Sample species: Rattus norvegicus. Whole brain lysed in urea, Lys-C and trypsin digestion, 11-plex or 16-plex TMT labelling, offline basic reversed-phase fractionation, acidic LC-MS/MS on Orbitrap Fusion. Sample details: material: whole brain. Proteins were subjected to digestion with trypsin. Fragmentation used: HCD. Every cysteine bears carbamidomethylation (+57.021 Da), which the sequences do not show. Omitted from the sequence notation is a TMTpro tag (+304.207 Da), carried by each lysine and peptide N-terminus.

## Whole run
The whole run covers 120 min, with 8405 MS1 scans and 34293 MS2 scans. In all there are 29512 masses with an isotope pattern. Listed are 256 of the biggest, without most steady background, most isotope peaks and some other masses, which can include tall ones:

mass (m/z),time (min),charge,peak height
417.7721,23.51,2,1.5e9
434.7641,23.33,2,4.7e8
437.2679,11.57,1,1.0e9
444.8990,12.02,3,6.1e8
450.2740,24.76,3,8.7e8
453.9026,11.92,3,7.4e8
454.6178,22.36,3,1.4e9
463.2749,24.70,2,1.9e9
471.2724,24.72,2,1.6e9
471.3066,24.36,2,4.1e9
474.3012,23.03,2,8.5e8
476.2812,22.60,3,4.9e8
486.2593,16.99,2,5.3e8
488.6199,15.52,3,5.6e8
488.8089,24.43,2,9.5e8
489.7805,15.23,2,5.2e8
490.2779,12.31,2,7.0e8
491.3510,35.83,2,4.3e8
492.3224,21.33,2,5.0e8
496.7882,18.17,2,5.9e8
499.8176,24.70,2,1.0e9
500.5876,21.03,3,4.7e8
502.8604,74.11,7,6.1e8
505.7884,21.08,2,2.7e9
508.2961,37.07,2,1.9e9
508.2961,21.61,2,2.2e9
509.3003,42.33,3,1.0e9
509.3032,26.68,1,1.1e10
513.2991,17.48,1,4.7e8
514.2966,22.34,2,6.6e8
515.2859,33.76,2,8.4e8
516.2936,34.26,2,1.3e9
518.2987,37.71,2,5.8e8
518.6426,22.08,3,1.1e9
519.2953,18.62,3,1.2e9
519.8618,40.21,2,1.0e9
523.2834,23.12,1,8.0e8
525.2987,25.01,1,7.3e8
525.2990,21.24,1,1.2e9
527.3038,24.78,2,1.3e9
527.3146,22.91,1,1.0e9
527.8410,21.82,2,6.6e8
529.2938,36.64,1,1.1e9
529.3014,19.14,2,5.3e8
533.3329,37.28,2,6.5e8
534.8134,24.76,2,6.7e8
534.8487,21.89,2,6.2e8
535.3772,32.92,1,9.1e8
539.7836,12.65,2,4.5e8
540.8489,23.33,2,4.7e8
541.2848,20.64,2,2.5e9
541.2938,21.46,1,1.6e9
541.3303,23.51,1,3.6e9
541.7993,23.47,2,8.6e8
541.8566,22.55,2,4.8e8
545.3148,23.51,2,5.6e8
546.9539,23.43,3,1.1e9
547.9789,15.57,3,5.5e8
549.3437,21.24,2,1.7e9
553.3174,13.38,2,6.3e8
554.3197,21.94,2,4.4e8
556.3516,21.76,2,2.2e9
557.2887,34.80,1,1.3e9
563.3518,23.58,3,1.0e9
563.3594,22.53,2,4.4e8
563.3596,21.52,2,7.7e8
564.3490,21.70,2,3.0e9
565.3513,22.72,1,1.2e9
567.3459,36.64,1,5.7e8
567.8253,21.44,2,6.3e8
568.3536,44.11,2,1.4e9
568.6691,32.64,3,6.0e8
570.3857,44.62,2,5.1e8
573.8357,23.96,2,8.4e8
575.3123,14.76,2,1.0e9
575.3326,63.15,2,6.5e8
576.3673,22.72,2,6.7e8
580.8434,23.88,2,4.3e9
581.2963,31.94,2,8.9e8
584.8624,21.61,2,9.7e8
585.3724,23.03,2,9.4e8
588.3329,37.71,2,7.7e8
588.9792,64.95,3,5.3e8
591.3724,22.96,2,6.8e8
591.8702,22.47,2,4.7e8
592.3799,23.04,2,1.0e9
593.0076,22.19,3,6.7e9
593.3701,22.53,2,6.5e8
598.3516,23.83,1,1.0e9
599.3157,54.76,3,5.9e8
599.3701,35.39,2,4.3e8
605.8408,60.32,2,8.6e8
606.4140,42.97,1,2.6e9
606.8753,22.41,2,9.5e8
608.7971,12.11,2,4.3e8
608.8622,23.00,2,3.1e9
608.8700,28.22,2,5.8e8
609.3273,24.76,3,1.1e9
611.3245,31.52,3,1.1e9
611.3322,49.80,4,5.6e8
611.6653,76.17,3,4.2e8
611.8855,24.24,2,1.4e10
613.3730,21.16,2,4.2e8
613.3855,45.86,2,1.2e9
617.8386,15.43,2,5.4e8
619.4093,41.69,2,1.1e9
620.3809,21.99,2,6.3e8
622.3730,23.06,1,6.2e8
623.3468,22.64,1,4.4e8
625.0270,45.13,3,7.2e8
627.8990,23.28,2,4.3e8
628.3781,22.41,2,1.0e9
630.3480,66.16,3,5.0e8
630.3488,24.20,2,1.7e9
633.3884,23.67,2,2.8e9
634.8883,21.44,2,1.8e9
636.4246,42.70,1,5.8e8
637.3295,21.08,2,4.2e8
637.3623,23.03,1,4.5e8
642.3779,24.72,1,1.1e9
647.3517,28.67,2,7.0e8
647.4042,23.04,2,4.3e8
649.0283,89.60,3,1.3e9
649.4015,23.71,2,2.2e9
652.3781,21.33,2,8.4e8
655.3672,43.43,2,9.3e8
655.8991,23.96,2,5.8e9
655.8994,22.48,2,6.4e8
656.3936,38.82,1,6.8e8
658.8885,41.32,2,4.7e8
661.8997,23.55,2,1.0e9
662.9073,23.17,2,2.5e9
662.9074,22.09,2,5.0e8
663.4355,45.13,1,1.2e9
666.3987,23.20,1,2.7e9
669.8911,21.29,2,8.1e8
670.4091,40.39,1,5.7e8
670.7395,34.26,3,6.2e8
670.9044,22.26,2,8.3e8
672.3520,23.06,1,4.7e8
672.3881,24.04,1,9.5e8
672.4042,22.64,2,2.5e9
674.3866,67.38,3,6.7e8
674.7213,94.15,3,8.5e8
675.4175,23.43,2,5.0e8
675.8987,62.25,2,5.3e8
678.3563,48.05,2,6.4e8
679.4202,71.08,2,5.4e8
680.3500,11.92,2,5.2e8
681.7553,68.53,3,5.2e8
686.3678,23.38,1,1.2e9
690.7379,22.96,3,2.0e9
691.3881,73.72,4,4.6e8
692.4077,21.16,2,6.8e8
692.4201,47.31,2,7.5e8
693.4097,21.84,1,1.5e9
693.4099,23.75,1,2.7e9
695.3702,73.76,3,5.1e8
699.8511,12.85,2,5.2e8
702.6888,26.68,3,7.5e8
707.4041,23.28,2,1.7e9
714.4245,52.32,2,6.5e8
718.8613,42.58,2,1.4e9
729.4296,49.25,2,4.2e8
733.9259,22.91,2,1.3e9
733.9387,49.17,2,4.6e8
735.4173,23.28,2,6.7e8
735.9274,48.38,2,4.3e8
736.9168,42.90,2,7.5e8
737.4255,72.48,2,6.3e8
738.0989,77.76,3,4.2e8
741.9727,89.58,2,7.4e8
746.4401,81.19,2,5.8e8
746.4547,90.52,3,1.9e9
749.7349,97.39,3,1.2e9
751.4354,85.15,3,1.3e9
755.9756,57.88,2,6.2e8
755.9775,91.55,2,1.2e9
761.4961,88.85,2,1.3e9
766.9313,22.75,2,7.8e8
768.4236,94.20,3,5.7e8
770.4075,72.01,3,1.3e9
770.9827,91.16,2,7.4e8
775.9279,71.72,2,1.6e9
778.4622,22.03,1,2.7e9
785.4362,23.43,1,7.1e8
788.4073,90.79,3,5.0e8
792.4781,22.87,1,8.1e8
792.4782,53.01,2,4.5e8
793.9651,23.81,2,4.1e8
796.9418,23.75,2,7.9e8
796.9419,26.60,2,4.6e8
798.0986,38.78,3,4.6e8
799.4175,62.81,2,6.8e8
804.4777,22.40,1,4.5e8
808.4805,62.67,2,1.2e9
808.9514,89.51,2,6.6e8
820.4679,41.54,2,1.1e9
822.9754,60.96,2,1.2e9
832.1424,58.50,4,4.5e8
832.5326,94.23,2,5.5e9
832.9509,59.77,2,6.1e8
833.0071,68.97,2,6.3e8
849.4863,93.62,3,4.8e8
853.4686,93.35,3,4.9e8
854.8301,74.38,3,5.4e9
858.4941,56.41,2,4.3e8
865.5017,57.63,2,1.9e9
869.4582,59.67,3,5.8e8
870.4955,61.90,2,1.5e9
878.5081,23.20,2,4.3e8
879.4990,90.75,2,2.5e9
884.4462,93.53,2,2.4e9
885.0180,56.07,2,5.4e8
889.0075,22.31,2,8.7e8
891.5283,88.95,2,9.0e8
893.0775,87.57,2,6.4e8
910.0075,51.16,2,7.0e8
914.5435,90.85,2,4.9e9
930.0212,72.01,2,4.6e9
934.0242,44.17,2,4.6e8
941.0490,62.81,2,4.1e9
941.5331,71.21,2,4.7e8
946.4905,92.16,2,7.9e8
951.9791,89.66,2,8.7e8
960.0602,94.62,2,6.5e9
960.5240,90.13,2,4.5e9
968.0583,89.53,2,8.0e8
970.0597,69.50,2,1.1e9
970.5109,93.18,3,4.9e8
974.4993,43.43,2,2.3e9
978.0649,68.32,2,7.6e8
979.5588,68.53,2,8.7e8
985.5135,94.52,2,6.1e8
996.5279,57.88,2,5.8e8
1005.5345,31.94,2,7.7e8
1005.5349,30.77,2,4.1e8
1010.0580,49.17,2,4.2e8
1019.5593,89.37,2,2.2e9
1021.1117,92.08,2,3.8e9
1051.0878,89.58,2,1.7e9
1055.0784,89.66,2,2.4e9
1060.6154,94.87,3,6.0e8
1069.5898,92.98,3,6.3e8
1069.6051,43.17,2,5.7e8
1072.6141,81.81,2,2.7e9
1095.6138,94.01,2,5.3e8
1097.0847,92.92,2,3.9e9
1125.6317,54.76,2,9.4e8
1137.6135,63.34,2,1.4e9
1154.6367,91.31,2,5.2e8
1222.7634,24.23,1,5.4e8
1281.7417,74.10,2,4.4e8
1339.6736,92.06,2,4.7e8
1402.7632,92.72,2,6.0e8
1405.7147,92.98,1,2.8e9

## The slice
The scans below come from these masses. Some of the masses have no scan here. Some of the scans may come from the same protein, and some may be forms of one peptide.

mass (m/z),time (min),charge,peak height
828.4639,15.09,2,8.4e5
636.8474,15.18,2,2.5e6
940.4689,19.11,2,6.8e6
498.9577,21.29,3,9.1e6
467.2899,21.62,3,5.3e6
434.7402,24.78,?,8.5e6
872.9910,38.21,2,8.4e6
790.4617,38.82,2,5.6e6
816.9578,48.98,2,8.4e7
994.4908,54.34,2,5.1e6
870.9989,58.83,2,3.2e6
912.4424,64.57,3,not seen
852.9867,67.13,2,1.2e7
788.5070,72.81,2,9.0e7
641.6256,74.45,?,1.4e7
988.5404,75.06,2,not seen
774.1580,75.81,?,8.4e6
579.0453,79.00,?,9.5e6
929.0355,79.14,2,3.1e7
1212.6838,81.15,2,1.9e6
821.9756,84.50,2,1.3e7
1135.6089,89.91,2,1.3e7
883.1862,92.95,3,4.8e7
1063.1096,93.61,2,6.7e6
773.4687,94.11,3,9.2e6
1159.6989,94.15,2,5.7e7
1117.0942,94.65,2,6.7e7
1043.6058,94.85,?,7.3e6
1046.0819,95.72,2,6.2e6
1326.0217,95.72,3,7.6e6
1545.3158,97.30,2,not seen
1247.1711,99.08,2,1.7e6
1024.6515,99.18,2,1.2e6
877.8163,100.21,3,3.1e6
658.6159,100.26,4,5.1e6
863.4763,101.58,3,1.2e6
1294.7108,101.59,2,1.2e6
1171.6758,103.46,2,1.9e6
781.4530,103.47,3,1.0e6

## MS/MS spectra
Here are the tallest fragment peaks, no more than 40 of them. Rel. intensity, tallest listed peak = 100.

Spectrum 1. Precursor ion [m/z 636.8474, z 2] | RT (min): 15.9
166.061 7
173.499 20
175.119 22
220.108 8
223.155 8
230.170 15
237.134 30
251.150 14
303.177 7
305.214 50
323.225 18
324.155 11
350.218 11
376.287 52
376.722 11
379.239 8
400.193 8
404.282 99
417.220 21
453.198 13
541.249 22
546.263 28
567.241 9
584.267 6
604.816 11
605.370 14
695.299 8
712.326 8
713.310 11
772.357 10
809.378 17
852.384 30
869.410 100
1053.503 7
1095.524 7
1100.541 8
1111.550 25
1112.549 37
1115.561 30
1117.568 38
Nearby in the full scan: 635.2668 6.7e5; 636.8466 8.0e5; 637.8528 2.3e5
Interpreted peaks:
175.119,y1
303.177,y2
417.220,y3
546.263,y4
772.357,y6
869.410,y7
404.282,b1
400.193,y3-NH3
852.384,y7-NH3
376.287,a1
324.155,internal PPE
453.198,internal PPEE
567.241,internal PPEEN
695.299,internal PPEENQ
305.214,intact tag
Proposed peptide: VPPEENQR
Probability: 99%
Protein: Voltage-dependent P/Q-type calcium channel subunit alpha-1A (Cacna1a, P54282)

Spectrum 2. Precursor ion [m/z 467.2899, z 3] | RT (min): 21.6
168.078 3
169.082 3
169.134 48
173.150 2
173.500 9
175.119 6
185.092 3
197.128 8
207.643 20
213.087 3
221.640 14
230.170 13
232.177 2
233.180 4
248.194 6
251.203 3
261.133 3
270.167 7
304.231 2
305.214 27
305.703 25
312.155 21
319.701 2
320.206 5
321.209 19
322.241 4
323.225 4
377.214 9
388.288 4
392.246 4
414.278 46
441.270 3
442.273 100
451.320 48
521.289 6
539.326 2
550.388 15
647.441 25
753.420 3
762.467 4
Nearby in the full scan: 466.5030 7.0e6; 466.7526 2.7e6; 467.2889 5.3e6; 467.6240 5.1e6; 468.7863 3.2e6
Interpreted peaks:
451.320,y1
550.388,y2
647.441,y3
762.467,y4
442.273,b1
221.640,b1++
539.326,b2
270.167,b2++
319.701,b3++
753.420,b4
377.214,b4++
414.278,a1
169.134,internal PV-CO
185.092,internal DP-CO
197.128,internal PV
213.087,internal DP
312.155,internal PVD
305.214,intact tag
Proposed peptide: HPVDPVK
Probability: 99%
Protein: Splicing regulator ARVCF (Arvcf, B4F7F3)

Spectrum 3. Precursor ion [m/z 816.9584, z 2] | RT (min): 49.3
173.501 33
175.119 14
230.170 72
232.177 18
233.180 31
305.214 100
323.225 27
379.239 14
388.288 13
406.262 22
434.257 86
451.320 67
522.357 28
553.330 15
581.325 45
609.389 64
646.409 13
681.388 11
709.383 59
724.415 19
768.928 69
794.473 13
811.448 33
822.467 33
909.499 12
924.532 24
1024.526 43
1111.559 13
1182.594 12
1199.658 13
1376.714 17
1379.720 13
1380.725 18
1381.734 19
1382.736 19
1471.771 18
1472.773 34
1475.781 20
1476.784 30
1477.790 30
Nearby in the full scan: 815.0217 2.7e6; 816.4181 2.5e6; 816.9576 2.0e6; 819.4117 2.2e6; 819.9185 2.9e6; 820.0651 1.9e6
Interpreted peaks:
451.320,y1
522.357,y2
609.389,y3
724.415,y4
811.448,y5
924.532,y6
1199.658,y8
434.257,b1
581.325,b2
709.383,b3
822.467,b4
909.499,b5
1024.526,b6
1111.559,b7
1182.594,b8
406.262,a1
553.330,a2
681.388,a3
794.473,a4
305.214,intact tag
Proposed peptide: EFQLSDSAK
Probability: 99%
Protein: Guanine nucleotide-binding protein subunit alpha-11 (Gna11, Q9JID2)

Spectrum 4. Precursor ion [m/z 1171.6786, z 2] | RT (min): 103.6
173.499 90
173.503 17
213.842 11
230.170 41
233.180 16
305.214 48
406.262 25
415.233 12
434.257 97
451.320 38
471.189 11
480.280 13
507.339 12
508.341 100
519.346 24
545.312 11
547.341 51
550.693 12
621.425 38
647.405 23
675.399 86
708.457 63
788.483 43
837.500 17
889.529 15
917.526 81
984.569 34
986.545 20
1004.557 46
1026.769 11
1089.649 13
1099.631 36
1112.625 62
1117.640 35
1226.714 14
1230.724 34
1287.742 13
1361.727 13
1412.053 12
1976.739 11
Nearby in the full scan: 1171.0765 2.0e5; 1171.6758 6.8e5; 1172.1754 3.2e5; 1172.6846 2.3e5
Interpreted peaks:
451.320,y1
508.341,y2
621.425,y3
708.457,y4
837.500,y5
984.569,y6
1112.625,y8
434.257,b1
547.341,b2
675.399,b3
788.483,b4
917.526,b5
1004.557,b6
1117.640,b7
1230.724,b8
1287.742,b9
986.545,b6-H2O
1099.631,b7-H2O
406.262,a1
519.346,a2
647.405,a3
889.529,a5
1089.649,a7
305.214,intact tag
Proposed peptide: ELQLESLLGAFESLGK
Probability: 99%
Protein: Ecm29 proteasome adaptor and scaffold (Ecpas, A0A8I6A123)

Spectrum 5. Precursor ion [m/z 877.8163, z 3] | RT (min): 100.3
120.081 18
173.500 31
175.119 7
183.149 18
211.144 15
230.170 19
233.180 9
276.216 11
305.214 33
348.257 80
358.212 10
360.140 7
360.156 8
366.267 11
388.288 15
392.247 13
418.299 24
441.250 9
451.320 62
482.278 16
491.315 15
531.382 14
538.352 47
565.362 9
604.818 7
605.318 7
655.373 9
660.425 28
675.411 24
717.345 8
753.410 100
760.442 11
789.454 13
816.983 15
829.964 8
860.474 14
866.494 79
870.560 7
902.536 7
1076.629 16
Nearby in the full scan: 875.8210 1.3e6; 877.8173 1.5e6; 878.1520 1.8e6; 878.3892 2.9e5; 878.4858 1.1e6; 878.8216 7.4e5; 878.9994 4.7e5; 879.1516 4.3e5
Interpreted peaks:
451.320,y1
538.352,y2
675.411,y3
789.454,y4
902.536,y5
392.247,b1
491.315,b2
753.410,b4
866.494,b5
1076.629,b7
183.149,internal IP-CO
211.144,internal IP
358.212,internal PIF
360.140,internal TEE
717.345,internal PIFTEE
120.081,imm(F)
305.214,intact tag
Proposed peptide: SVFDIPIFTEEFLNHSK
Probability: 99%
Protein: High mobility group protein 20A (Hmg20a, A0A8I6ATE6)

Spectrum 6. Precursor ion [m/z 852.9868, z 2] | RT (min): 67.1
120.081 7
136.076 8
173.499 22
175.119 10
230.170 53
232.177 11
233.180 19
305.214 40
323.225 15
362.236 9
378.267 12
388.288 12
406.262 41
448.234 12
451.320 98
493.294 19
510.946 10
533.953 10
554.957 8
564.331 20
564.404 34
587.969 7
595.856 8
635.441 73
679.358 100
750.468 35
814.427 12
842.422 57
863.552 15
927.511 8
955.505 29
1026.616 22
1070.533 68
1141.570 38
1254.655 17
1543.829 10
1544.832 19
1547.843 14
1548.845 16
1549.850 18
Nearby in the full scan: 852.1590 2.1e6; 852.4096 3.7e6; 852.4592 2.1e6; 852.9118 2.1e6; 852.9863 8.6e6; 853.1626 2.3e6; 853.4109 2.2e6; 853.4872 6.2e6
Interpreted peaks:
451.320,y1
564.404,y2
635.441,y3
750.468,y4
863.552,y5
1026.616,y6
406.262,b1
493.294,b2
564.331,b3
679.358,b4
842.422,b5
955.505,b6
1070.533,b7
1141.570,b8
1254.655,b9
378.267,a1
814.427,a5
927.511,a6
136.076,imm(Y)
305.214,intact tag
Proposed peptide: TSADYIDALK
Probability: 99%
Protein: NPC intracellular cholesterol transporter 1 (Npc1, G3V7K5)

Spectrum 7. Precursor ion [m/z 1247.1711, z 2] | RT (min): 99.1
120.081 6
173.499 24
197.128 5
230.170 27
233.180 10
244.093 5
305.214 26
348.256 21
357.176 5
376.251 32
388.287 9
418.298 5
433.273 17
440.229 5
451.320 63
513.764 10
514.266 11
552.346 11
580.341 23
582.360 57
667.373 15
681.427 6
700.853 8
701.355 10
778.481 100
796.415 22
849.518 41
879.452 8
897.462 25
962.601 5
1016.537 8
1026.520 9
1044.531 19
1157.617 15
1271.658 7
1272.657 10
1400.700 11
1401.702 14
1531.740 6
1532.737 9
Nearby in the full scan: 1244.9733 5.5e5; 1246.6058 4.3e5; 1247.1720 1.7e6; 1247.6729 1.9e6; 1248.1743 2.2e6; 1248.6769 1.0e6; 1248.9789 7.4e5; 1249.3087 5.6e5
Interpreted peaks:
451.320,y1
582.360,y2
681.427,y3
778.481,y4
849.518,y5
962.601,y6
376.251,b1
433.273,b2
580.341,b3
667.373,b4
796.415,b5
897.462,b6
1044.531,b7
1157.617,b8
1271.658,b9
1400.700,b10
1531.740,b11
879.452,b6-H2O
1026.520,b7-H2O
348.256,a1
552.346,a3
1016.537,a7
197.128,internal PV
244.093,internal NE
357.176,internal LNE
120.081,imm(F)
305.214,intact tag
1272.657,b9 M+1
1401.702,b10 M+1
1532.737,b11 M+1
Proposed peptide: AGFSETFLNEMIAPVMK
Probability: 99%
Protein: Prenylcysteine oxidase 1 (Pcyox1, Q99ML5)

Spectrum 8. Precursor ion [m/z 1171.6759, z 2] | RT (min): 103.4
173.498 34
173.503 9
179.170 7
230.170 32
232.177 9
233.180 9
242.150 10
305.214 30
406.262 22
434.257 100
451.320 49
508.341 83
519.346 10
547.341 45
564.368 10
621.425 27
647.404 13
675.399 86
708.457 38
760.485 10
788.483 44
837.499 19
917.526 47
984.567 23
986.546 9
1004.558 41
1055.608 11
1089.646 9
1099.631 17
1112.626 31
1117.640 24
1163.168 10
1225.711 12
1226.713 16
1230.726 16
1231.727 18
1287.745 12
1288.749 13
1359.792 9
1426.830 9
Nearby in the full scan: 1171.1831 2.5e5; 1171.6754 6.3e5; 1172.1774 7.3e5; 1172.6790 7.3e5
Same precursor as scan 4 and at about the same time. The peaks in common include that scan's b9, y1, y2, y3, y4, y5, y6 and y8.
Interpreted peaks:
451.320,y1
508.341,y2
621.425,y3
708.457,y4
837.499,y5
984.567,y6
1055.608,y7
1112.626,y8
1225.711,y9
434.257,b1
547.341,b2
675.399,b3
788.483,b4
917.526,b5
1004.558,b6
1117.640,b7
1230.726,b8
1287.745,b9
986.546,b6-H2O
1099.631,b7-H2O
406.262,a1
519.346,a2
647.404,a3
760.485,a4
1089.646,a7
1163.168,prec-NH3++
242.150,internal LQ
305.214,intact tag
1226.713,y9 M+1
1231.727,b8 M+1
1288.749,b9 M+1
Proposed peptide: ELQLESLLGAFESLGK
Probability: 99%
Protein: Ecm29 proteasome adaptor and scaffold (Ecpas, A0A8I6A123)

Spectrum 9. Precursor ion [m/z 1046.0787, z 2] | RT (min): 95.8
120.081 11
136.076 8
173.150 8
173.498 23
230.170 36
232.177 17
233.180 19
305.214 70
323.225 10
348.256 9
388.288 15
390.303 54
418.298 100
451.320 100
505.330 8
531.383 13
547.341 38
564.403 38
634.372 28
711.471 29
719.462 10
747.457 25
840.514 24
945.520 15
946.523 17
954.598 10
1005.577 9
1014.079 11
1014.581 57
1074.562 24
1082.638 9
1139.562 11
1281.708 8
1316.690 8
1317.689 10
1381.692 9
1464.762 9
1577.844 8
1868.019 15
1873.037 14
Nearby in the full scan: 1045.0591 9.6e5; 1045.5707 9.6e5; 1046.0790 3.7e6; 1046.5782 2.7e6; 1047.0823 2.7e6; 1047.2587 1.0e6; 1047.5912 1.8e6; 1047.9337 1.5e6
Interpreted peaks:
451.320,y1
564.403,y2
711.471,y3
840.514,y4
1082.638,y6
418.298,b1
547.341,b2
634.372,b3
747.457,b4
945.520,b6-CH4SO
1074.562,b7-CH4SO
1316.690,b9-CH4SO
390.303,a1
719.462,a4
1014.079,prec-CH4SO++
120.081,imm(F)
305.214,intact tag
946.523,b6-CH4SO M+1
1317.689,b9-CH4SO M+1
Proposed peptide: IESLM(+15.99)DEIEFLK
Probability: 99%
Protein: Peripherin (Prph, P21807)

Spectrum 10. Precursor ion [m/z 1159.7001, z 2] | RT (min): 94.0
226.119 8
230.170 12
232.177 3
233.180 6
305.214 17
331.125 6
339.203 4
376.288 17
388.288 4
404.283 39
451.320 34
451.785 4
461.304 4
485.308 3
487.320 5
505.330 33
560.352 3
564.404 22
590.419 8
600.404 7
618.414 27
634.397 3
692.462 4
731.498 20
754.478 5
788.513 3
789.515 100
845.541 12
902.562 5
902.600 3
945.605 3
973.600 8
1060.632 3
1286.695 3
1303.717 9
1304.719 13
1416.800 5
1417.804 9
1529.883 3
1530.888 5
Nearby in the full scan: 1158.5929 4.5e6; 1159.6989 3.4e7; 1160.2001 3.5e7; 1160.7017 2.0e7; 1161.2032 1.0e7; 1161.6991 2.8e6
Interpreted peaks:
451.320,y1
564.404,y2
692.462,y3
789.515,y4
902.600,y5
404.283,b1
505.330,b2
618.414,b3
731.498,b4
845.541,b5
902.562,b6
973.600,b7
1060.632,b8
1303.717,b10
1416.800,b11
1529.883,b12
487.320,b2-H2O
600.404,b3-H2O
1286.695,b10-NH3
376.288,a1
590.419,a3
945.605,a7
226.119,internal PQ
331.125,internal SQD
339.203,internal IPQ
305.214,intact tag
1304.719,b10 M+1
1417.804,b11 M+1
Proposed peptide: VTILNGASQDLIPQLK
Probability: 99%
Protein: Catechol O-methyltransferase (Comt, P22734)

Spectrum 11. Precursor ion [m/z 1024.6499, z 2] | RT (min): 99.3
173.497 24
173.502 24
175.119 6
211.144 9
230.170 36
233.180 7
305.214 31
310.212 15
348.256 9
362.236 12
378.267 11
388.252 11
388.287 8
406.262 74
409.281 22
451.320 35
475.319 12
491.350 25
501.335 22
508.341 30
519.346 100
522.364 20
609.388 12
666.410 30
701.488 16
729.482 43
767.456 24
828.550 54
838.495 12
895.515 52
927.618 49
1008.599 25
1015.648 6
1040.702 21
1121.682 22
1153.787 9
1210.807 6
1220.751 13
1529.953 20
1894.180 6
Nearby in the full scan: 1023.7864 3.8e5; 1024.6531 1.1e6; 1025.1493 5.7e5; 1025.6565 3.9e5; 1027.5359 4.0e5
Interpreted peaks:
451.320,y1
508.341,y2
609.388,y3
666.410,y4
767.456,y5
838.495,y6
895.515,y7
1008.599,y8
1121.682,y9
1220.751,y10
1529.953,y13
406.262,b1
519.346,b2
729.482,b4
828.550,b5
927.618,b6
1040.702,b7
1153.787,b8
1210.807,b9
501.335,b2-H2O
378.267,a1
491.350,a2
701.488,a4
1015.648,prec-H2O++
211.144,internal LP
310.212,internal PLV
409.281,internal PLVV
522.364,internal PLVVI
305.214,intact tag
Proposed peptide: TLPLVVILGATGTGK
Probability: 99%
Protein: tRNA dimethylallyltransferase (Trit1, D4A175)

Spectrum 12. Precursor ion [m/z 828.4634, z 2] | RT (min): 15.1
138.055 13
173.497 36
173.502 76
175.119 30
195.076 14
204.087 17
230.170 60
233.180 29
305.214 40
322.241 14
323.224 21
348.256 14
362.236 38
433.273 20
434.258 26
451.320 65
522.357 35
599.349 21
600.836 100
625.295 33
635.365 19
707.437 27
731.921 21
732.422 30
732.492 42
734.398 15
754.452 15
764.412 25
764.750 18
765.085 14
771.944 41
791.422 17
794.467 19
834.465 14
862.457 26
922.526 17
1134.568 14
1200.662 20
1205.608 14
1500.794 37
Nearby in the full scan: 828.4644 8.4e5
Interpreted peaks:
451.320,y1
522.357,y2
707.437,y4
794.467,y5
922.526,y7
362.236,b1
734.398,b5
791.422,b6
862.457,b7
1134.568,b10
1205.608,b11
834.465,a7
305.214,intact tag
Proposed peptide: GPSSTGASGQAK
Probability: 99%
Protein: SAFB-like transcription modulator (Sltm, A0A0G2K904)

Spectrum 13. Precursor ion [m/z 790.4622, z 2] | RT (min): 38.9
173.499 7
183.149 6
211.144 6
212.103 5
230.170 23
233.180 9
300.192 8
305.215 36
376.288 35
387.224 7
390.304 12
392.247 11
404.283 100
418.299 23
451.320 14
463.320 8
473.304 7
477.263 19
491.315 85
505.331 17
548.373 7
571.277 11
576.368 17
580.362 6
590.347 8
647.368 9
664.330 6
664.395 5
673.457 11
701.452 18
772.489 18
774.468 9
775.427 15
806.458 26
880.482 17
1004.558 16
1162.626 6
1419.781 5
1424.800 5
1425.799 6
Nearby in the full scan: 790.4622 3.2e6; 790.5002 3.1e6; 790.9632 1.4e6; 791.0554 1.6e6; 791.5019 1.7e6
Interpreted peaks:
451.320,y1
580.362,y2
806.458,y4
1004.558,y6
1162.626,y8
418.299,b1
505.331,b2
576.368,b3
774.468,b5
390.304,a1
548.373,a3
305.215,intact tag
Proposed peptide: ISAPTPEEK
Probability: 99%
Protein: Cytohesin-1 (Cyth1, P97694)

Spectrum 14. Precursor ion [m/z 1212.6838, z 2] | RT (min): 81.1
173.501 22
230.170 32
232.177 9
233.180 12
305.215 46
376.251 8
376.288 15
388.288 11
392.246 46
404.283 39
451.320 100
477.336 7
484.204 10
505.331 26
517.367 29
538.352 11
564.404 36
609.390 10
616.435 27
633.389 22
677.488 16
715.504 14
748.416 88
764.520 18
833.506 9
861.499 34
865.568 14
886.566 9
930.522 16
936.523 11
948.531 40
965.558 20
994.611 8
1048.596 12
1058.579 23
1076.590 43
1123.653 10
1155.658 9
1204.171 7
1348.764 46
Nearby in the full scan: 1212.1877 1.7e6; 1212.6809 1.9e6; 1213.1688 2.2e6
Interpreted peaks:
451.320,y1
564.404,y2
677.488,y3
764.520,y4
865.568,y5
994.611,y6
1123.653,y7
1348.764,y10
392.246,b1
505.331,b2
633.389,b3
748.416,b4
861.499,b5
948.531,b6
1076.590,b7
930.522,b6-H2O
1058.579,b7-H2O
477.336,a2
833.506,a5
1048.596,a7
1204.171,prec-NH3++
484.204,internal PGAEE
305.215,intact tag
Proposed peptide: SLQDLSQPGAEETSLLK
Probability: 90%
Protein: Tectonin beta-propeller repeat containing 2 (Tecpr2, A0ABK0LI88)

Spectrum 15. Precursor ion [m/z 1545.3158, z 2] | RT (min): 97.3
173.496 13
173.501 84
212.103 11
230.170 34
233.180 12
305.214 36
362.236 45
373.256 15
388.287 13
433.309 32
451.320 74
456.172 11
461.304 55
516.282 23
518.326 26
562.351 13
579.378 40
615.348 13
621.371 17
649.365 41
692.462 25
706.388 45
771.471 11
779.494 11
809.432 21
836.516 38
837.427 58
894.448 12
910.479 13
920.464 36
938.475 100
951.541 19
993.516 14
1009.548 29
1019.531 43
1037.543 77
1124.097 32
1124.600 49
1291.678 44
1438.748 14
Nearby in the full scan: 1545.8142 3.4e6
Interpreted peaks:
451.320,y1
579.378,y2
692.462,y3
779.494,y4
836.516,y5
951.541,y6
1291.678,y9
1438.748,y10
362.236,b1
461.304,b2
518.326,b3
649.365,b4
706.388,b5
837.427,b6
938.475,b7
1037.543,b8
562.351,y2-NH3
920.464,b7-H2O
1019.531,b8-H2O
433.309,a2
621.371,a4
809.432,a6
910.479,a7
1009.548,a8
212.103,internal PN
456.172,internal PNED
516.282,internal PISFA
615.348,internal PISFAV
305.214,intact tag
Proposed peptide: GVGMGMTVPISFAVFPNEDGSLQK
Probability: 99%
Protein: Heme-binding protein 1 (Hebp1, A0A9K3Y6Z3)

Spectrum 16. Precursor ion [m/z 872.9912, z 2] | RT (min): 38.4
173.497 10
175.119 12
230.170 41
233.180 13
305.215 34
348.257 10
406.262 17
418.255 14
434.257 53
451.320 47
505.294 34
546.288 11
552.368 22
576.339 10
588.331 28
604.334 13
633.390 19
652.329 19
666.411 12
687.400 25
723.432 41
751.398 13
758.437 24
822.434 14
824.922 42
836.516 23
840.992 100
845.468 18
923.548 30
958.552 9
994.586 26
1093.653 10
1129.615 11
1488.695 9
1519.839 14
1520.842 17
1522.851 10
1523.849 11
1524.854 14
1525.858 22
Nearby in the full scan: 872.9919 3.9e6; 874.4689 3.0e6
Interpreted peaks:
451.320,y1
552.368,y2
666.411,y3
723.432,y4
836.516,y5
923.548,y6
994.586,y7
1093.653,y8
434.257,b1
505.294,b2
652.329,b3
751.398,b4
822.434,b5
588.331,b3-CH4SO
687.400,b4-CH4SO
758.437,b5-CH4SO
845.468,b6-CH4SO
958.552,b7-CH4SO
1129.615,b9-CH4SO
406.262,a1
840.992,prec-CH4SO++
305.215,intact tag
Proposed peptide: EAM(+15.99)VASLGNTK
Probability: 99%
Protein: Adenylate kinase isoenzyme 5 (Ak5, A6HWM1)

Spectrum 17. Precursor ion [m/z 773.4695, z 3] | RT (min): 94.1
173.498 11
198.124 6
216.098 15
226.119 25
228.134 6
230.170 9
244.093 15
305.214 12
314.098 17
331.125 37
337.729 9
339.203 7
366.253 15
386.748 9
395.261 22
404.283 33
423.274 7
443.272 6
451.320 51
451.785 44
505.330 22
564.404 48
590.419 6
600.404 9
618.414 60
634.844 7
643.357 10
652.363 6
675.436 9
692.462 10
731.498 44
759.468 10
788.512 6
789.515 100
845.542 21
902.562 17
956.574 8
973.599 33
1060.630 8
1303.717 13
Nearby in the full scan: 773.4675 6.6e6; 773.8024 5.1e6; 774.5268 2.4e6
Same neutral mass as scan 10, in a different charge state and at about the same time. The peaks in common include that scan's b6, b7, b8, b10, y1, y2, y3 and y4.
Interpreted peaks:
451.320,y1
564.404,y2
692.462,y3
789.515,y4
395.261,y4++
404.283,b1
505.330,b2
618.414,b3
731.498,b4
845.542,b5
902.562,b6
973.599,b7
1060.630,b8
1303.717,b10
675.436,y3-NH3
386.748,y4-NH3++
600.404,b3-H2O
956.574,b7-NH3
590.419,a3
198.124,internal PQ-CO
216.098,internal SQ
226.119,internal PQ
228.134,internal LN
244.093,internal QD
331.125,internal SQD
339.203,internal IPQ
305.214,intact tag
Proposed peptide: VTILNGASQDLIPQLK
Probability: 99%
Protein: Catechol O-methyltransferase (Comt, P22734)

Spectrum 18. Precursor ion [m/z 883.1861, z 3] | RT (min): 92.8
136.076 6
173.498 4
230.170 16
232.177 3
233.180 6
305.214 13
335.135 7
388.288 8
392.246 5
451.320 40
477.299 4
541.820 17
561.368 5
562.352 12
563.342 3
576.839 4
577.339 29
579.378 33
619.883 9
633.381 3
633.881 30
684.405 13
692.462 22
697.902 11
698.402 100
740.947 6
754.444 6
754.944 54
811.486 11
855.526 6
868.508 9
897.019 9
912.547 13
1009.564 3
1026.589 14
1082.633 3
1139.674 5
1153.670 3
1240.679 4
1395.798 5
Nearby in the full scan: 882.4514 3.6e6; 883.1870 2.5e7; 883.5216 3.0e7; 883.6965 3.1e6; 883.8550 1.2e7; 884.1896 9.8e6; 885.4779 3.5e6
Interpreted peaks:
451.320,y1
579.378,y2
692.462,y3
855.526,y4
912.547,y5
1026.589,y6
1139.674,y7
392.246,b1
477.299,b3++
1082.633,b4
541.820,b4++
1153.670,b5
577.339,b5++
633.881,b6++
1395.798,b7
698.402,b7++
754.944,b8++
811.486,b9++
868.508,b10++
897.019,b11++
561.368,y2-H2O
562.352,y2-NH3
1009.564,y6-NH3
335.135,internal NGY
136.076,imm(Y)
305.214,intact tag
Proposed peptide: SKEEALELINGYIQK
Probability: 99%
Protein: Peptidyl-prolyl cis-trans isomerase (Pin1, B0BNL2)

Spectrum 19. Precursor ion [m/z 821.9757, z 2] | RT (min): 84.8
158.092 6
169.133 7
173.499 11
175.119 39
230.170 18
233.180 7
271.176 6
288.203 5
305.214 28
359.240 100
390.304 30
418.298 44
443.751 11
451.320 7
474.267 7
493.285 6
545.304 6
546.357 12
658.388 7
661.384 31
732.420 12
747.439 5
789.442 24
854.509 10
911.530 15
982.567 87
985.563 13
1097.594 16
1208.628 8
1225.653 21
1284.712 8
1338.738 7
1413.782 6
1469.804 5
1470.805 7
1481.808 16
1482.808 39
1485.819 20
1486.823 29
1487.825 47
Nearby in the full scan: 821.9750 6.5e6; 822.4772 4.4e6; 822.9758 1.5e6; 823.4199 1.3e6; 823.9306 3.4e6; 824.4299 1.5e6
Interpreted peaks:
175.119,y1
288.203,y2
359.240,y3
474.267,y4
545.304,y5
658.388,y6
854.509,y8
911.530,y9
982.567,y10
1097.594,y11
1225.653,y12
418.298,b1
546.357,b2
661.384,b3
732.420,b4
789.442,b5
985.563,b7
1284.712,b10
158.092,y1-NH3
271.176,y2-NH3
1208.628,y12-NH3
390.304,a1
305.214,intact tag
Proposed peptide: IQDAGPVLADALR
Probability: 99%
Protein: Hydroxyacid-oxoacid transhydrogenase, mitochondrial (Adhfe1, Q4QQW3)

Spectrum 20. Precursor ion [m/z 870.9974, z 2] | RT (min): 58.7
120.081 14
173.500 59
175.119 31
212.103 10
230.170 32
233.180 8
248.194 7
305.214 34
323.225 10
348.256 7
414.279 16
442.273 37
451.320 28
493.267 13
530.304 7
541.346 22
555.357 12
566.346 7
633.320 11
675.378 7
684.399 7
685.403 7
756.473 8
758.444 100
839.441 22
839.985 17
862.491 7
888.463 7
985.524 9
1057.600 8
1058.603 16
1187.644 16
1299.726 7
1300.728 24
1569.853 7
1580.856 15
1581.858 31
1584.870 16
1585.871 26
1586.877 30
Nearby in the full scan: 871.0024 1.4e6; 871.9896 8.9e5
Interpreted peaks:
175.119,y1
530.304,y5
756.473,y7
1057.600,y10
1299.726,y12
442.273,b1
555.357,b2
684.399,b3
985.524,b6
493.267,b6++
414.279,a1
862.491,prec-NH3++
305.214,intact tag
Proposed peptide: HLETAEILGANIR
Probability: 99%
Protein: Hydroxyacid-oxoacid transhydrogenase, mitochondrial (Adhfe1, Q4QQW3)

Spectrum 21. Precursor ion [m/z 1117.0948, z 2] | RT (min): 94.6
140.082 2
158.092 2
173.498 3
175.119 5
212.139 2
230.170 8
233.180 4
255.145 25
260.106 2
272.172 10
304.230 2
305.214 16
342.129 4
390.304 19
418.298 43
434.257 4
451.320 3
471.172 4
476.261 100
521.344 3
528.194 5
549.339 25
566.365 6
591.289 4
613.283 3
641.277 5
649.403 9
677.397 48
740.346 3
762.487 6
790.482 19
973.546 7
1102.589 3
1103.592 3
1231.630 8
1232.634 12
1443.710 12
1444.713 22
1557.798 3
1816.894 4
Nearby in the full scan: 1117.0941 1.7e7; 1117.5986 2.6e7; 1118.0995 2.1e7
Interpreted peaks:
175.119,y1
272.172,y2
476.261,y4
591.289,y5
973.546,y9
1102.589,y10
1231.630,y11
1443.710,y13
418.298,b1
549.339,b2
677.397,b3
790.482,b4
158.092,y1-NH3
255.145,y2-NH3
390.304,a1
521.344,a2
649.403,a3
762.487,a4
260.106,internal MQ
342.129,internal PDE
471.172,internal PDEE
528.194,internal PDEEG
641.277,internal PDEEGI
305.214,intact tag
1103.592,y10 M+1
1232.634,y11 M+1
Proposed peptide: LMQIPDEEGIVIDGFPR
Probability: 99%
Protein: Adenylate kinase isoenzyme 5 (Ak5, A6HWM1)

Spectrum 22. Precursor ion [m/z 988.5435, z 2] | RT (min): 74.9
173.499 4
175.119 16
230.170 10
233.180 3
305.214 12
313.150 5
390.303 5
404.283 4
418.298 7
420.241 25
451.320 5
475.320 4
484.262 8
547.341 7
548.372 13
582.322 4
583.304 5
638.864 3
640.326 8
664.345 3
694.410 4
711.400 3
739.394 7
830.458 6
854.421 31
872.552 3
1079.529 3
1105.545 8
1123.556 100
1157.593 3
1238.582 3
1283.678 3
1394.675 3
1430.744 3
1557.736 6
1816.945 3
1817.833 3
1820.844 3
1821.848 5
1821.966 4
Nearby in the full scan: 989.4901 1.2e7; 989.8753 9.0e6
Interpreted peaks:
175.119,y1
418.298,b1
547.341,b2
694.410,b3
664.345,b9-H2O++
390.303,a1
305.214,intact tag
Proposed peptide: LEFHNIETGIITER
Probability: 90%
Protein: Neurexin-1 (Nrxn1, Q63372)
Apparently also in the isolation window: DYGVDPSQFSGTLMR (2+), giving b2 583.304, b3 640.326, b4 739.394, b5 854.421, y10 1123.556, y11 1238.582, y13 1394.675, y14 1557.736

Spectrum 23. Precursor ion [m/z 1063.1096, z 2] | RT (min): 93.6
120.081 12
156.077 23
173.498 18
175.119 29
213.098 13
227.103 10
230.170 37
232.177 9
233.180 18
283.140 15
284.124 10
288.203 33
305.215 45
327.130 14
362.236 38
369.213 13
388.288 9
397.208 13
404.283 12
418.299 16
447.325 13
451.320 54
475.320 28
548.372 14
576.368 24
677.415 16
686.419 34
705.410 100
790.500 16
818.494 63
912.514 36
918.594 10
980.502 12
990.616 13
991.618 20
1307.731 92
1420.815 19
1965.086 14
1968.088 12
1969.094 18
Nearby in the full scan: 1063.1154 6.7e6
Interpreted peaks:
175.119,y1
288.203,y2
686.419,y6
912.514,y8
1307.731,y12
1420.815,y13
362.236,b1
475.320,b2
576.368,b3
705.410,b4
818.494,b5
447.325,a2
548.372,a3
677.415,a4
790.500,a5
227.103,internal PE
283.140,internal PAN
284.124,internal PEG
397.208,internal LPEG
305.215,intact tag
Proposed peptide: GLTEIPANLPEGIVEIR
Probability: 99%
Protein: Slit homolog 3 protein (Slit3, O88280)

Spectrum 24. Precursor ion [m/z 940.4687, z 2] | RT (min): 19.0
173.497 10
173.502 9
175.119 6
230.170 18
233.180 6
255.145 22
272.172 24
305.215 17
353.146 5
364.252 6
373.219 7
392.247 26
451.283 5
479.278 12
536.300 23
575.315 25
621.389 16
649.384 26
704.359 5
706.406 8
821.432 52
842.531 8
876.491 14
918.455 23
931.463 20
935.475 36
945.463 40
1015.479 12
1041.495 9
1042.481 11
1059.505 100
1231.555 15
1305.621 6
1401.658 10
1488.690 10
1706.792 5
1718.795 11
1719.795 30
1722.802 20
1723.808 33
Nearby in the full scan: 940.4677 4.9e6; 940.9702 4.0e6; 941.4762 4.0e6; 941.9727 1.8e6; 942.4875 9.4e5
Interpreted peaks:
175.119,y1
272.172,y2
373.219,y3
575.315,y5
704.359,y6
945.463,y9
1059.505,y10
1231.555,y12
1401.658,y14
1488.690,y15
392.247,b1
479.278,b2
536.300,b3
649.384,b4
706.406,b5
821.432,b6
935.475,b7
1305.621,b11
255.145,y2-NH3
1041.495,y10-H2O
1042.481,y10-NH3
918.455,b7-NH3
364.252,a1
451.283,a2
621.389,a4
931.463,prec-H2O++
305.215,intact tag
Proposed peptide: SSGIGDNPGSETTTPR
Probability: 99%
Protein: Lipopolysaccharide-responsive and beige-like anchor protein (Lrba, A0A0G2JYR4)

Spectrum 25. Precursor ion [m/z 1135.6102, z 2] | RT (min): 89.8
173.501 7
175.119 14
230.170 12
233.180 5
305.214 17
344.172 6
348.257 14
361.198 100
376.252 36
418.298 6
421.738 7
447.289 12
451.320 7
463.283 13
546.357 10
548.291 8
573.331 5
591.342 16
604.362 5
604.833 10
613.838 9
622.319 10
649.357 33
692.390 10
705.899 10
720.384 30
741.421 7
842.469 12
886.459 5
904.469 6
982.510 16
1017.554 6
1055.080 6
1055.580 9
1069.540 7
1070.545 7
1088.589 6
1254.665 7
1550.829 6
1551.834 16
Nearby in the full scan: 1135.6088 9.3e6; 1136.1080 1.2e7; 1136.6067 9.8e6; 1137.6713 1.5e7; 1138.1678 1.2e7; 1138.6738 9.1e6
Interpreted peaks:
175.119,y1
361.198,y2
982.510,y9
1069.540,y10
1550.829,y15
376.252,b1
463.283,b2
591.342,b3
720.384,b4
904.469,b6
1017.554,b7
1088.589,b8
344.172,y2-NH3
573.331,b3-H2O
886.459,b6-H2O
348.257,a1
692.390,a4
305.214,intact tag
1070.545,y10 M+1
Proposed peptide: ASQEPSIALSPPAGLADWR
Probability: 99%
Protein: Acyl-coenzyme A diphosphatase NUDT19 (Nudt19, Q6AYD9)

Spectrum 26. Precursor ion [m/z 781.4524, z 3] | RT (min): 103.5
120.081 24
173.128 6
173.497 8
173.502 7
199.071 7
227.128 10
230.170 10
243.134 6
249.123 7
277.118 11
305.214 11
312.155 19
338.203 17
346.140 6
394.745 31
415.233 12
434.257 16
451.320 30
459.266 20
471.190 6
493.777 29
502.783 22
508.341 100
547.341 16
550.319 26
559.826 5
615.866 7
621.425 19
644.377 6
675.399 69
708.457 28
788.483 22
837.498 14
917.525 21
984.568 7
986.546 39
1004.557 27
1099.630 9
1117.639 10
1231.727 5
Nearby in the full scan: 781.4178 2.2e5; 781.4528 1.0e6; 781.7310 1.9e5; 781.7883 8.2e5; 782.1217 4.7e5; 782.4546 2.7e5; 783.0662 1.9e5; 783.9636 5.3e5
The same neutral mass as scan 8, in a different charge state and at about the same time. Recurring here: scan 8's b6, b7, y1, y2, y3, y4, y5 and y6.
Interpreted peaks:
451.320,y1
508.341,y2
621.425,y3
708.457,y4
837.498,y5
984.568,y6
434.257,b1
547.341,b2
675.399,b3
788.483,b4
917.525,b5
1004.557,b6
1117.639,b7
986.546,b6-H2O
1099.630,b7-H2O
243.134,internal LE
249.123,internal FE-CO
277.118,internal FE
120.081,imm(F)
305.214,intact tag
Proposed peptide: ELQLESLLGAFESLGK
Probability: 99%
Protein: Ecm29 proteasome adaptor and scaffold (Ecpas, A0A8I6A123)

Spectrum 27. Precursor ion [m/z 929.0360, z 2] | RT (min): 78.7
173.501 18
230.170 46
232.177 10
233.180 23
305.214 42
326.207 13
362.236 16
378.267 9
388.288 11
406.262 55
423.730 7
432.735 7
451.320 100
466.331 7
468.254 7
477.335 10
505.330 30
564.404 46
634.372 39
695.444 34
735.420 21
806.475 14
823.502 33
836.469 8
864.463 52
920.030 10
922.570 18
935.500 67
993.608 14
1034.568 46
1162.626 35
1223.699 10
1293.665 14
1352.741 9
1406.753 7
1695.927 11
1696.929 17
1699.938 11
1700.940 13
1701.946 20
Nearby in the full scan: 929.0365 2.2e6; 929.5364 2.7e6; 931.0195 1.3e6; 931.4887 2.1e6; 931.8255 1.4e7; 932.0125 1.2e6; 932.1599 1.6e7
Interpreted peaks:
451.320,y1
564.404,y2
695.444,y3
823.502,y4
922.570,y5
993.608,y6
1223.699,y8
1352.741,y9
406.262,b1
505.330,b2
634.372,b3
735.420,b4
864.463,b5
935.500,b6
1034.568,b7
1162.626,b8
1293.665,b9
1406.753,b10
806.475,y4-NH3
378.267,a1
477.335,a2
836.469,a5
920.030,prec-H2O++
305.214,intact tag
Proposed peptide: TVETEAVQMLK
Probability: 99%
Protein: Serine/threonine-protein phosphatase 2A 56 kDa regulatory subunit (Ppp2r5d, A0A8I6A6K6)

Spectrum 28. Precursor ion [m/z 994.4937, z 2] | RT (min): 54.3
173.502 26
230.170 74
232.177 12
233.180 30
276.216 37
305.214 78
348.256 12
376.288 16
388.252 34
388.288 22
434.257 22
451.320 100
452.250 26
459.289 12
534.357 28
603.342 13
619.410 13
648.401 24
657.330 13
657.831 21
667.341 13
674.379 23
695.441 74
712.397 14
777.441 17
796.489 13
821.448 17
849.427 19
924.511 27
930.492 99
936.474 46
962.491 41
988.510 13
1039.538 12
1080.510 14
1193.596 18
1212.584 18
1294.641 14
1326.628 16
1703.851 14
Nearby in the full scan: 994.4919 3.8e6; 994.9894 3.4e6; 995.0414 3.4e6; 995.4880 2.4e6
Interpreted peaks:
451.320,y1
712.397,y3
988.510,y5
452.250,b1
667.341,b4
534.357,y2-CH4SO
648.401,y3-CH4SO
777.441,y4-CH4SO
924.511,y5-CH4SO
1039.538,y6-CH4SO
459.289,b2-CH4SO
603.342,b4-CH4SO
674.379,b5-CH4SO
821.448,b6-CH4SO
936.474,b7-CH4SO
1212.584,b9-CH4SO
1326.628,b10-CH4SO
962.491,prec-CH4SO++
305.214,intact tag
Proposed peptide: M(+15.99)AGSAFDFENM(+15.99)K
Probability: 90%
Protein: Rab GDP dissociation inhibitor alpha (Gdi1, P50398)

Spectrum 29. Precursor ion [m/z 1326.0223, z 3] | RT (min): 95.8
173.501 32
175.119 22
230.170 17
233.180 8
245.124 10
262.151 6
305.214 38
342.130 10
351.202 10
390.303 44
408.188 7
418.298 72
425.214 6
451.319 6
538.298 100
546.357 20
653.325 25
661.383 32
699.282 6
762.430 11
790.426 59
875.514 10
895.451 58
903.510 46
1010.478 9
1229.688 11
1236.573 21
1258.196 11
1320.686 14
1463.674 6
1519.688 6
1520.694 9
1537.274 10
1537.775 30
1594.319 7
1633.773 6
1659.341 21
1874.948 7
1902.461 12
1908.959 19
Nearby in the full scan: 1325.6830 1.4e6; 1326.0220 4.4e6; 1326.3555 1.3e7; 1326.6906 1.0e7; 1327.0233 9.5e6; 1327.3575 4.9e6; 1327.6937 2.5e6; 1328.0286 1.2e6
Interpreted peaks:
175.119,y1
262.151,y2
425.214,y3
538.298,y4
653.325,y5
895.451,y7
1010.478,y8
1236.573,y10
1519.688,y13
1537.274,y28++
418.298,b1
546.357,b2
661.383,b3
790.426,b4
903.510,b5
245.124,y2-NH3
408.188,y3-NH3
390.303,a1
762.430,a4
875.514,a5
342.130,internal PED
699.282,internal PEDLED
305.214,intact tag
1520.694,y13 M+1
1537.775,y28++ M+1
Proposed peptide: IQDEIPALSVSRPQTGLSFLGPEPEDLEDLYSR
Probability: 90%
Protein: 26S proteasome regulatory subunit 6B (Psmc4, Q63570)

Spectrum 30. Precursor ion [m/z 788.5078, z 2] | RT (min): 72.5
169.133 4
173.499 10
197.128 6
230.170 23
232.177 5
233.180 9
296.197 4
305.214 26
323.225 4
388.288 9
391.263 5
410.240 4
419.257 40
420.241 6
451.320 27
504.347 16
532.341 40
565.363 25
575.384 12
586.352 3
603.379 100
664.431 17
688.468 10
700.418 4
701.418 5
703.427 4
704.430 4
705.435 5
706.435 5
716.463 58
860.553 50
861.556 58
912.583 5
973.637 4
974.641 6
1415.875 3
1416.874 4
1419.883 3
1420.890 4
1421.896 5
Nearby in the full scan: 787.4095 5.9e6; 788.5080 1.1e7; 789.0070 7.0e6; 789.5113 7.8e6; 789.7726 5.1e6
Interpreted peaks:
451.320,y1
565.363,y2
664.431,y3
860.553,y5
973.637,y6
419.257,b1
532.341,b2
603.379,b3
716.463,b4
912.583,b6
586.352,b3-NH3
391.263,a1
504.347,a2
575.384,a3
688.468,a4
169.133,internal PV-CO
197.128,internal PV
296.197,internal PVV
410.240,internal PVVN
305.214,intact tag
Proposed peptide: NLAIPVVNK
Probability: 99%
Protein: Rap1 GTPase-GDP dissociation stimulator 1 (Rap1gds1, A0A0G2K1D2)

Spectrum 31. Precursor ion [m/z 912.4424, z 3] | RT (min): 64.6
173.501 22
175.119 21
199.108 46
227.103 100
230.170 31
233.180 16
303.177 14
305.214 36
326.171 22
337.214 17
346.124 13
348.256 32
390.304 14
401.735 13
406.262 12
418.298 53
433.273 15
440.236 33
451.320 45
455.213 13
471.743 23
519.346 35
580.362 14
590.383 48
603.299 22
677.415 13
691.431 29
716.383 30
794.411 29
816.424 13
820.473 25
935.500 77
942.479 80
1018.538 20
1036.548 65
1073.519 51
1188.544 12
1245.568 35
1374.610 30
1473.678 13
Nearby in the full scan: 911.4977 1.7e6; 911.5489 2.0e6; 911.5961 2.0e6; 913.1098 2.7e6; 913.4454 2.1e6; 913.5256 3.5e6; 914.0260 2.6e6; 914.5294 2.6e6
Interpreted peaks:
175.119,y1
303.177,y2
440.236,y3
603.299,y4
716.383,y5
942.479,y7
471.743,y7++
1073.519,y8
1188.544,y9
1245.568,y10
1374.610,y11
1473.678,y12
418.298,b1
519.346,b2
590.383,b3
691.431,b4
820.473,b5
935.500,b6
1036.548,b7
1018.538,b7-H2O
390.304,a1
199.108,internal TP
227.103,internal PE
326.171,internal PEV
346.124,internal TED
455.213,internal PEVE
305.214,intact tag
Proposed peptide: ITATEDTPEVEGDMPELYHQR
Probability: 99%
Protein: KIF-binding protein (Kifbp, Q4G074)

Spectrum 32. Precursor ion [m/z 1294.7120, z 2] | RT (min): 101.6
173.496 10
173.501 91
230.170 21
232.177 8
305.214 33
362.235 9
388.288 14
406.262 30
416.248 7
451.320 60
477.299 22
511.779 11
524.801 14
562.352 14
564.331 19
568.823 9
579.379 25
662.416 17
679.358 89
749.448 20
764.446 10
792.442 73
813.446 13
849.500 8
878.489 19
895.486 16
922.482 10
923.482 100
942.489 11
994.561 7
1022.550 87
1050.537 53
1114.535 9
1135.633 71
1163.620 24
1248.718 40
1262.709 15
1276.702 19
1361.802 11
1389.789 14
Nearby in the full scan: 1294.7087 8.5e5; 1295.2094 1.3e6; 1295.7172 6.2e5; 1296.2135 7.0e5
Interpreted peaks:
451.320,y1
579.379,y2
813.446,y4
942.489,y5
1114.535,y7
406.262,b1
477.299,b2
564.331,b3
679.358,b4
792.442,b5
923.482,b6
1022.550,b7
1135.633,b8
1248.718,b9
1361.802,b10
562.352,y2-NH3
662.416,y3-CH4SO
749.448,y4-CH4SO
878.489,y5-CH4SO
1050.537,y7-CH4SO
1163.620,y8-CH4SO
1276.702,y9-CH4SO
1389.789,y10-CH4SO
764.446,a5
895.486,a6
994.561,a7
1262.709,prec-CH4SO++
305.214,intact tag
Proposed peptide: TASDLMVLLLLGDESM(+15.99)QK
Probability: 99%
Protein: Rap1 GTPase-GDP dissociation stimulator 1 (Rap1gds1, A0A0G2K1D2)

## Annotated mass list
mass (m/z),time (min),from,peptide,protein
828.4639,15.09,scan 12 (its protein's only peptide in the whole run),GPSSTGASGQAK,Sltm (rests on one peptide)
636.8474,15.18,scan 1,VPPEENQR,Cacna1a
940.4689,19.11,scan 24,SSGIGDNPGSETTTPR,Lrba
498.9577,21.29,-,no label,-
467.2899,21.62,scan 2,HPVDPVK,Arvcf
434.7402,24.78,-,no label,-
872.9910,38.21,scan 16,EAM(+15.99)VASLGNTK,Ak5
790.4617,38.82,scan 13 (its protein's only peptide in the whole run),ISAPTPEEK,Cyth1 (rests on one peptide)
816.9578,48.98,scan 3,EFQLSDSAK,Gna11
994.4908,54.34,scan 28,M(+15.99)AGSAFDFENM(+15.99)K,Gdi1
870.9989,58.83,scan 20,HLETAEILGANIR,Adhfe1
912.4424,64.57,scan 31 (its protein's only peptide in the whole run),ITATEDTPEVEGDMPELYHQR,Kifbp (rests on one peptide)
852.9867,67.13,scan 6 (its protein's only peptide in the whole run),TSADYIDALK,Npc1 (rests on one peptide)
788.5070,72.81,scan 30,NLAIPVVNK,Rap1gds1
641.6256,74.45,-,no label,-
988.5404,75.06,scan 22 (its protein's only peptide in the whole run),LEFHNIETGIITER,Nrxn1 (rests on one peptide)
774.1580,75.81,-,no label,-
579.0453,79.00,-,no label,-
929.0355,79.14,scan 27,TVETEAVQMLK,Ppp2r5d
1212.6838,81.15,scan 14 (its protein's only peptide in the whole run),SLQDLSQPGAEETSLLK,Tecpr2 (rests on one peptide)
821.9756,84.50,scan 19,IQDAGPVLADALR,Adhfe1
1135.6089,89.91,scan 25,ASQEPSIALSPPAGLADWR,Nudt19
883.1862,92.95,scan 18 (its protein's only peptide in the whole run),SKEEALELINGYIQK,Pin1 (rests on one peptide)
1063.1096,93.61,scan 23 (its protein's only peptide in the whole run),GLTEIPANLPEGIVEIR,Slit3 (rests on one peptide)
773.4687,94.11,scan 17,VTILNGASQDLIPQLK,Comt
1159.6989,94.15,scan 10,VTILNGASQDLIPQLK,Comt
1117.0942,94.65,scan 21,LMQIPDEEGIVIDGFPR,Ak5
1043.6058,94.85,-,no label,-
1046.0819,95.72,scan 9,IESLM(+15.99)DEIEFLK,Prph
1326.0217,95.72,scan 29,IQDEIPALSVSRPQTGLSFLGPEPEDLEDLYSR,Psmc4
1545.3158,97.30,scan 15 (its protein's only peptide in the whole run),GVGMGMTVPISFAVFPNEDGSLQK,Hebp1 (rests on one peptide)
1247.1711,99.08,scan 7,AGFSETFLNEMIAPVMK,Pcyox1
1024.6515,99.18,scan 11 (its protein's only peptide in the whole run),TLPLVVILGATGTGK,Trit1 (rests on one peptide)
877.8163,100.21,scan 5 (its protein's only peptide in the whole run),SVFDIPIFTEEFLNHSK,Hmg20a (rests on one peptide)
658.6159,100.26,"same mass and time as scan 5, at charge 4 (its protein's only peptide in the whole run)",SVFDIPIFTEEFLNHSK,Hmg20a (rests on one peptide)
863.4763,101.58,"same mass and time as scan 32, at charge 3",TASDLMVLLLLGDESM(+15.99)QK,Rap1gds1
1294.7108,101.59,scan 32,TASDLMVLLLLGDESM(+15.99)QK,Rap1gds1
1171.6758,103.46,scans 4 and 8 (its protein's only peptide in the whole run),ELQLESLLGAFESLGK,Ecpas (rests on one peptide)
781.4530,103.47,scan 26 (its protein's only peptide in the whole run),ELQLESLLGAFESLGK,Ecpas (rests on one peptide)

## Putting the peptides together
- Scans 16 and 21: 2 peptides of Adenylate kinase isoenzyme 5 (Ak5, A6HWM1). These scans cover residues 206-222 and 446-456 of its 562 residues.
- Scans 19 and 20: 2 peptides of Hydroxyacid-oxoacid transhydrogenase, mitochondrial (Adhfe1, Q4QQW3). These scans cover residues 380-392 and 396-408 of its 467 residues.
- Scans 30 and 32: 2 peptides of Rap1 GTPase-GDP dissociation stimulator 1 (Rap1gds1, A0A0G2K1D2). These scans cover residues 291-308 and 387-395 of its 607 residues.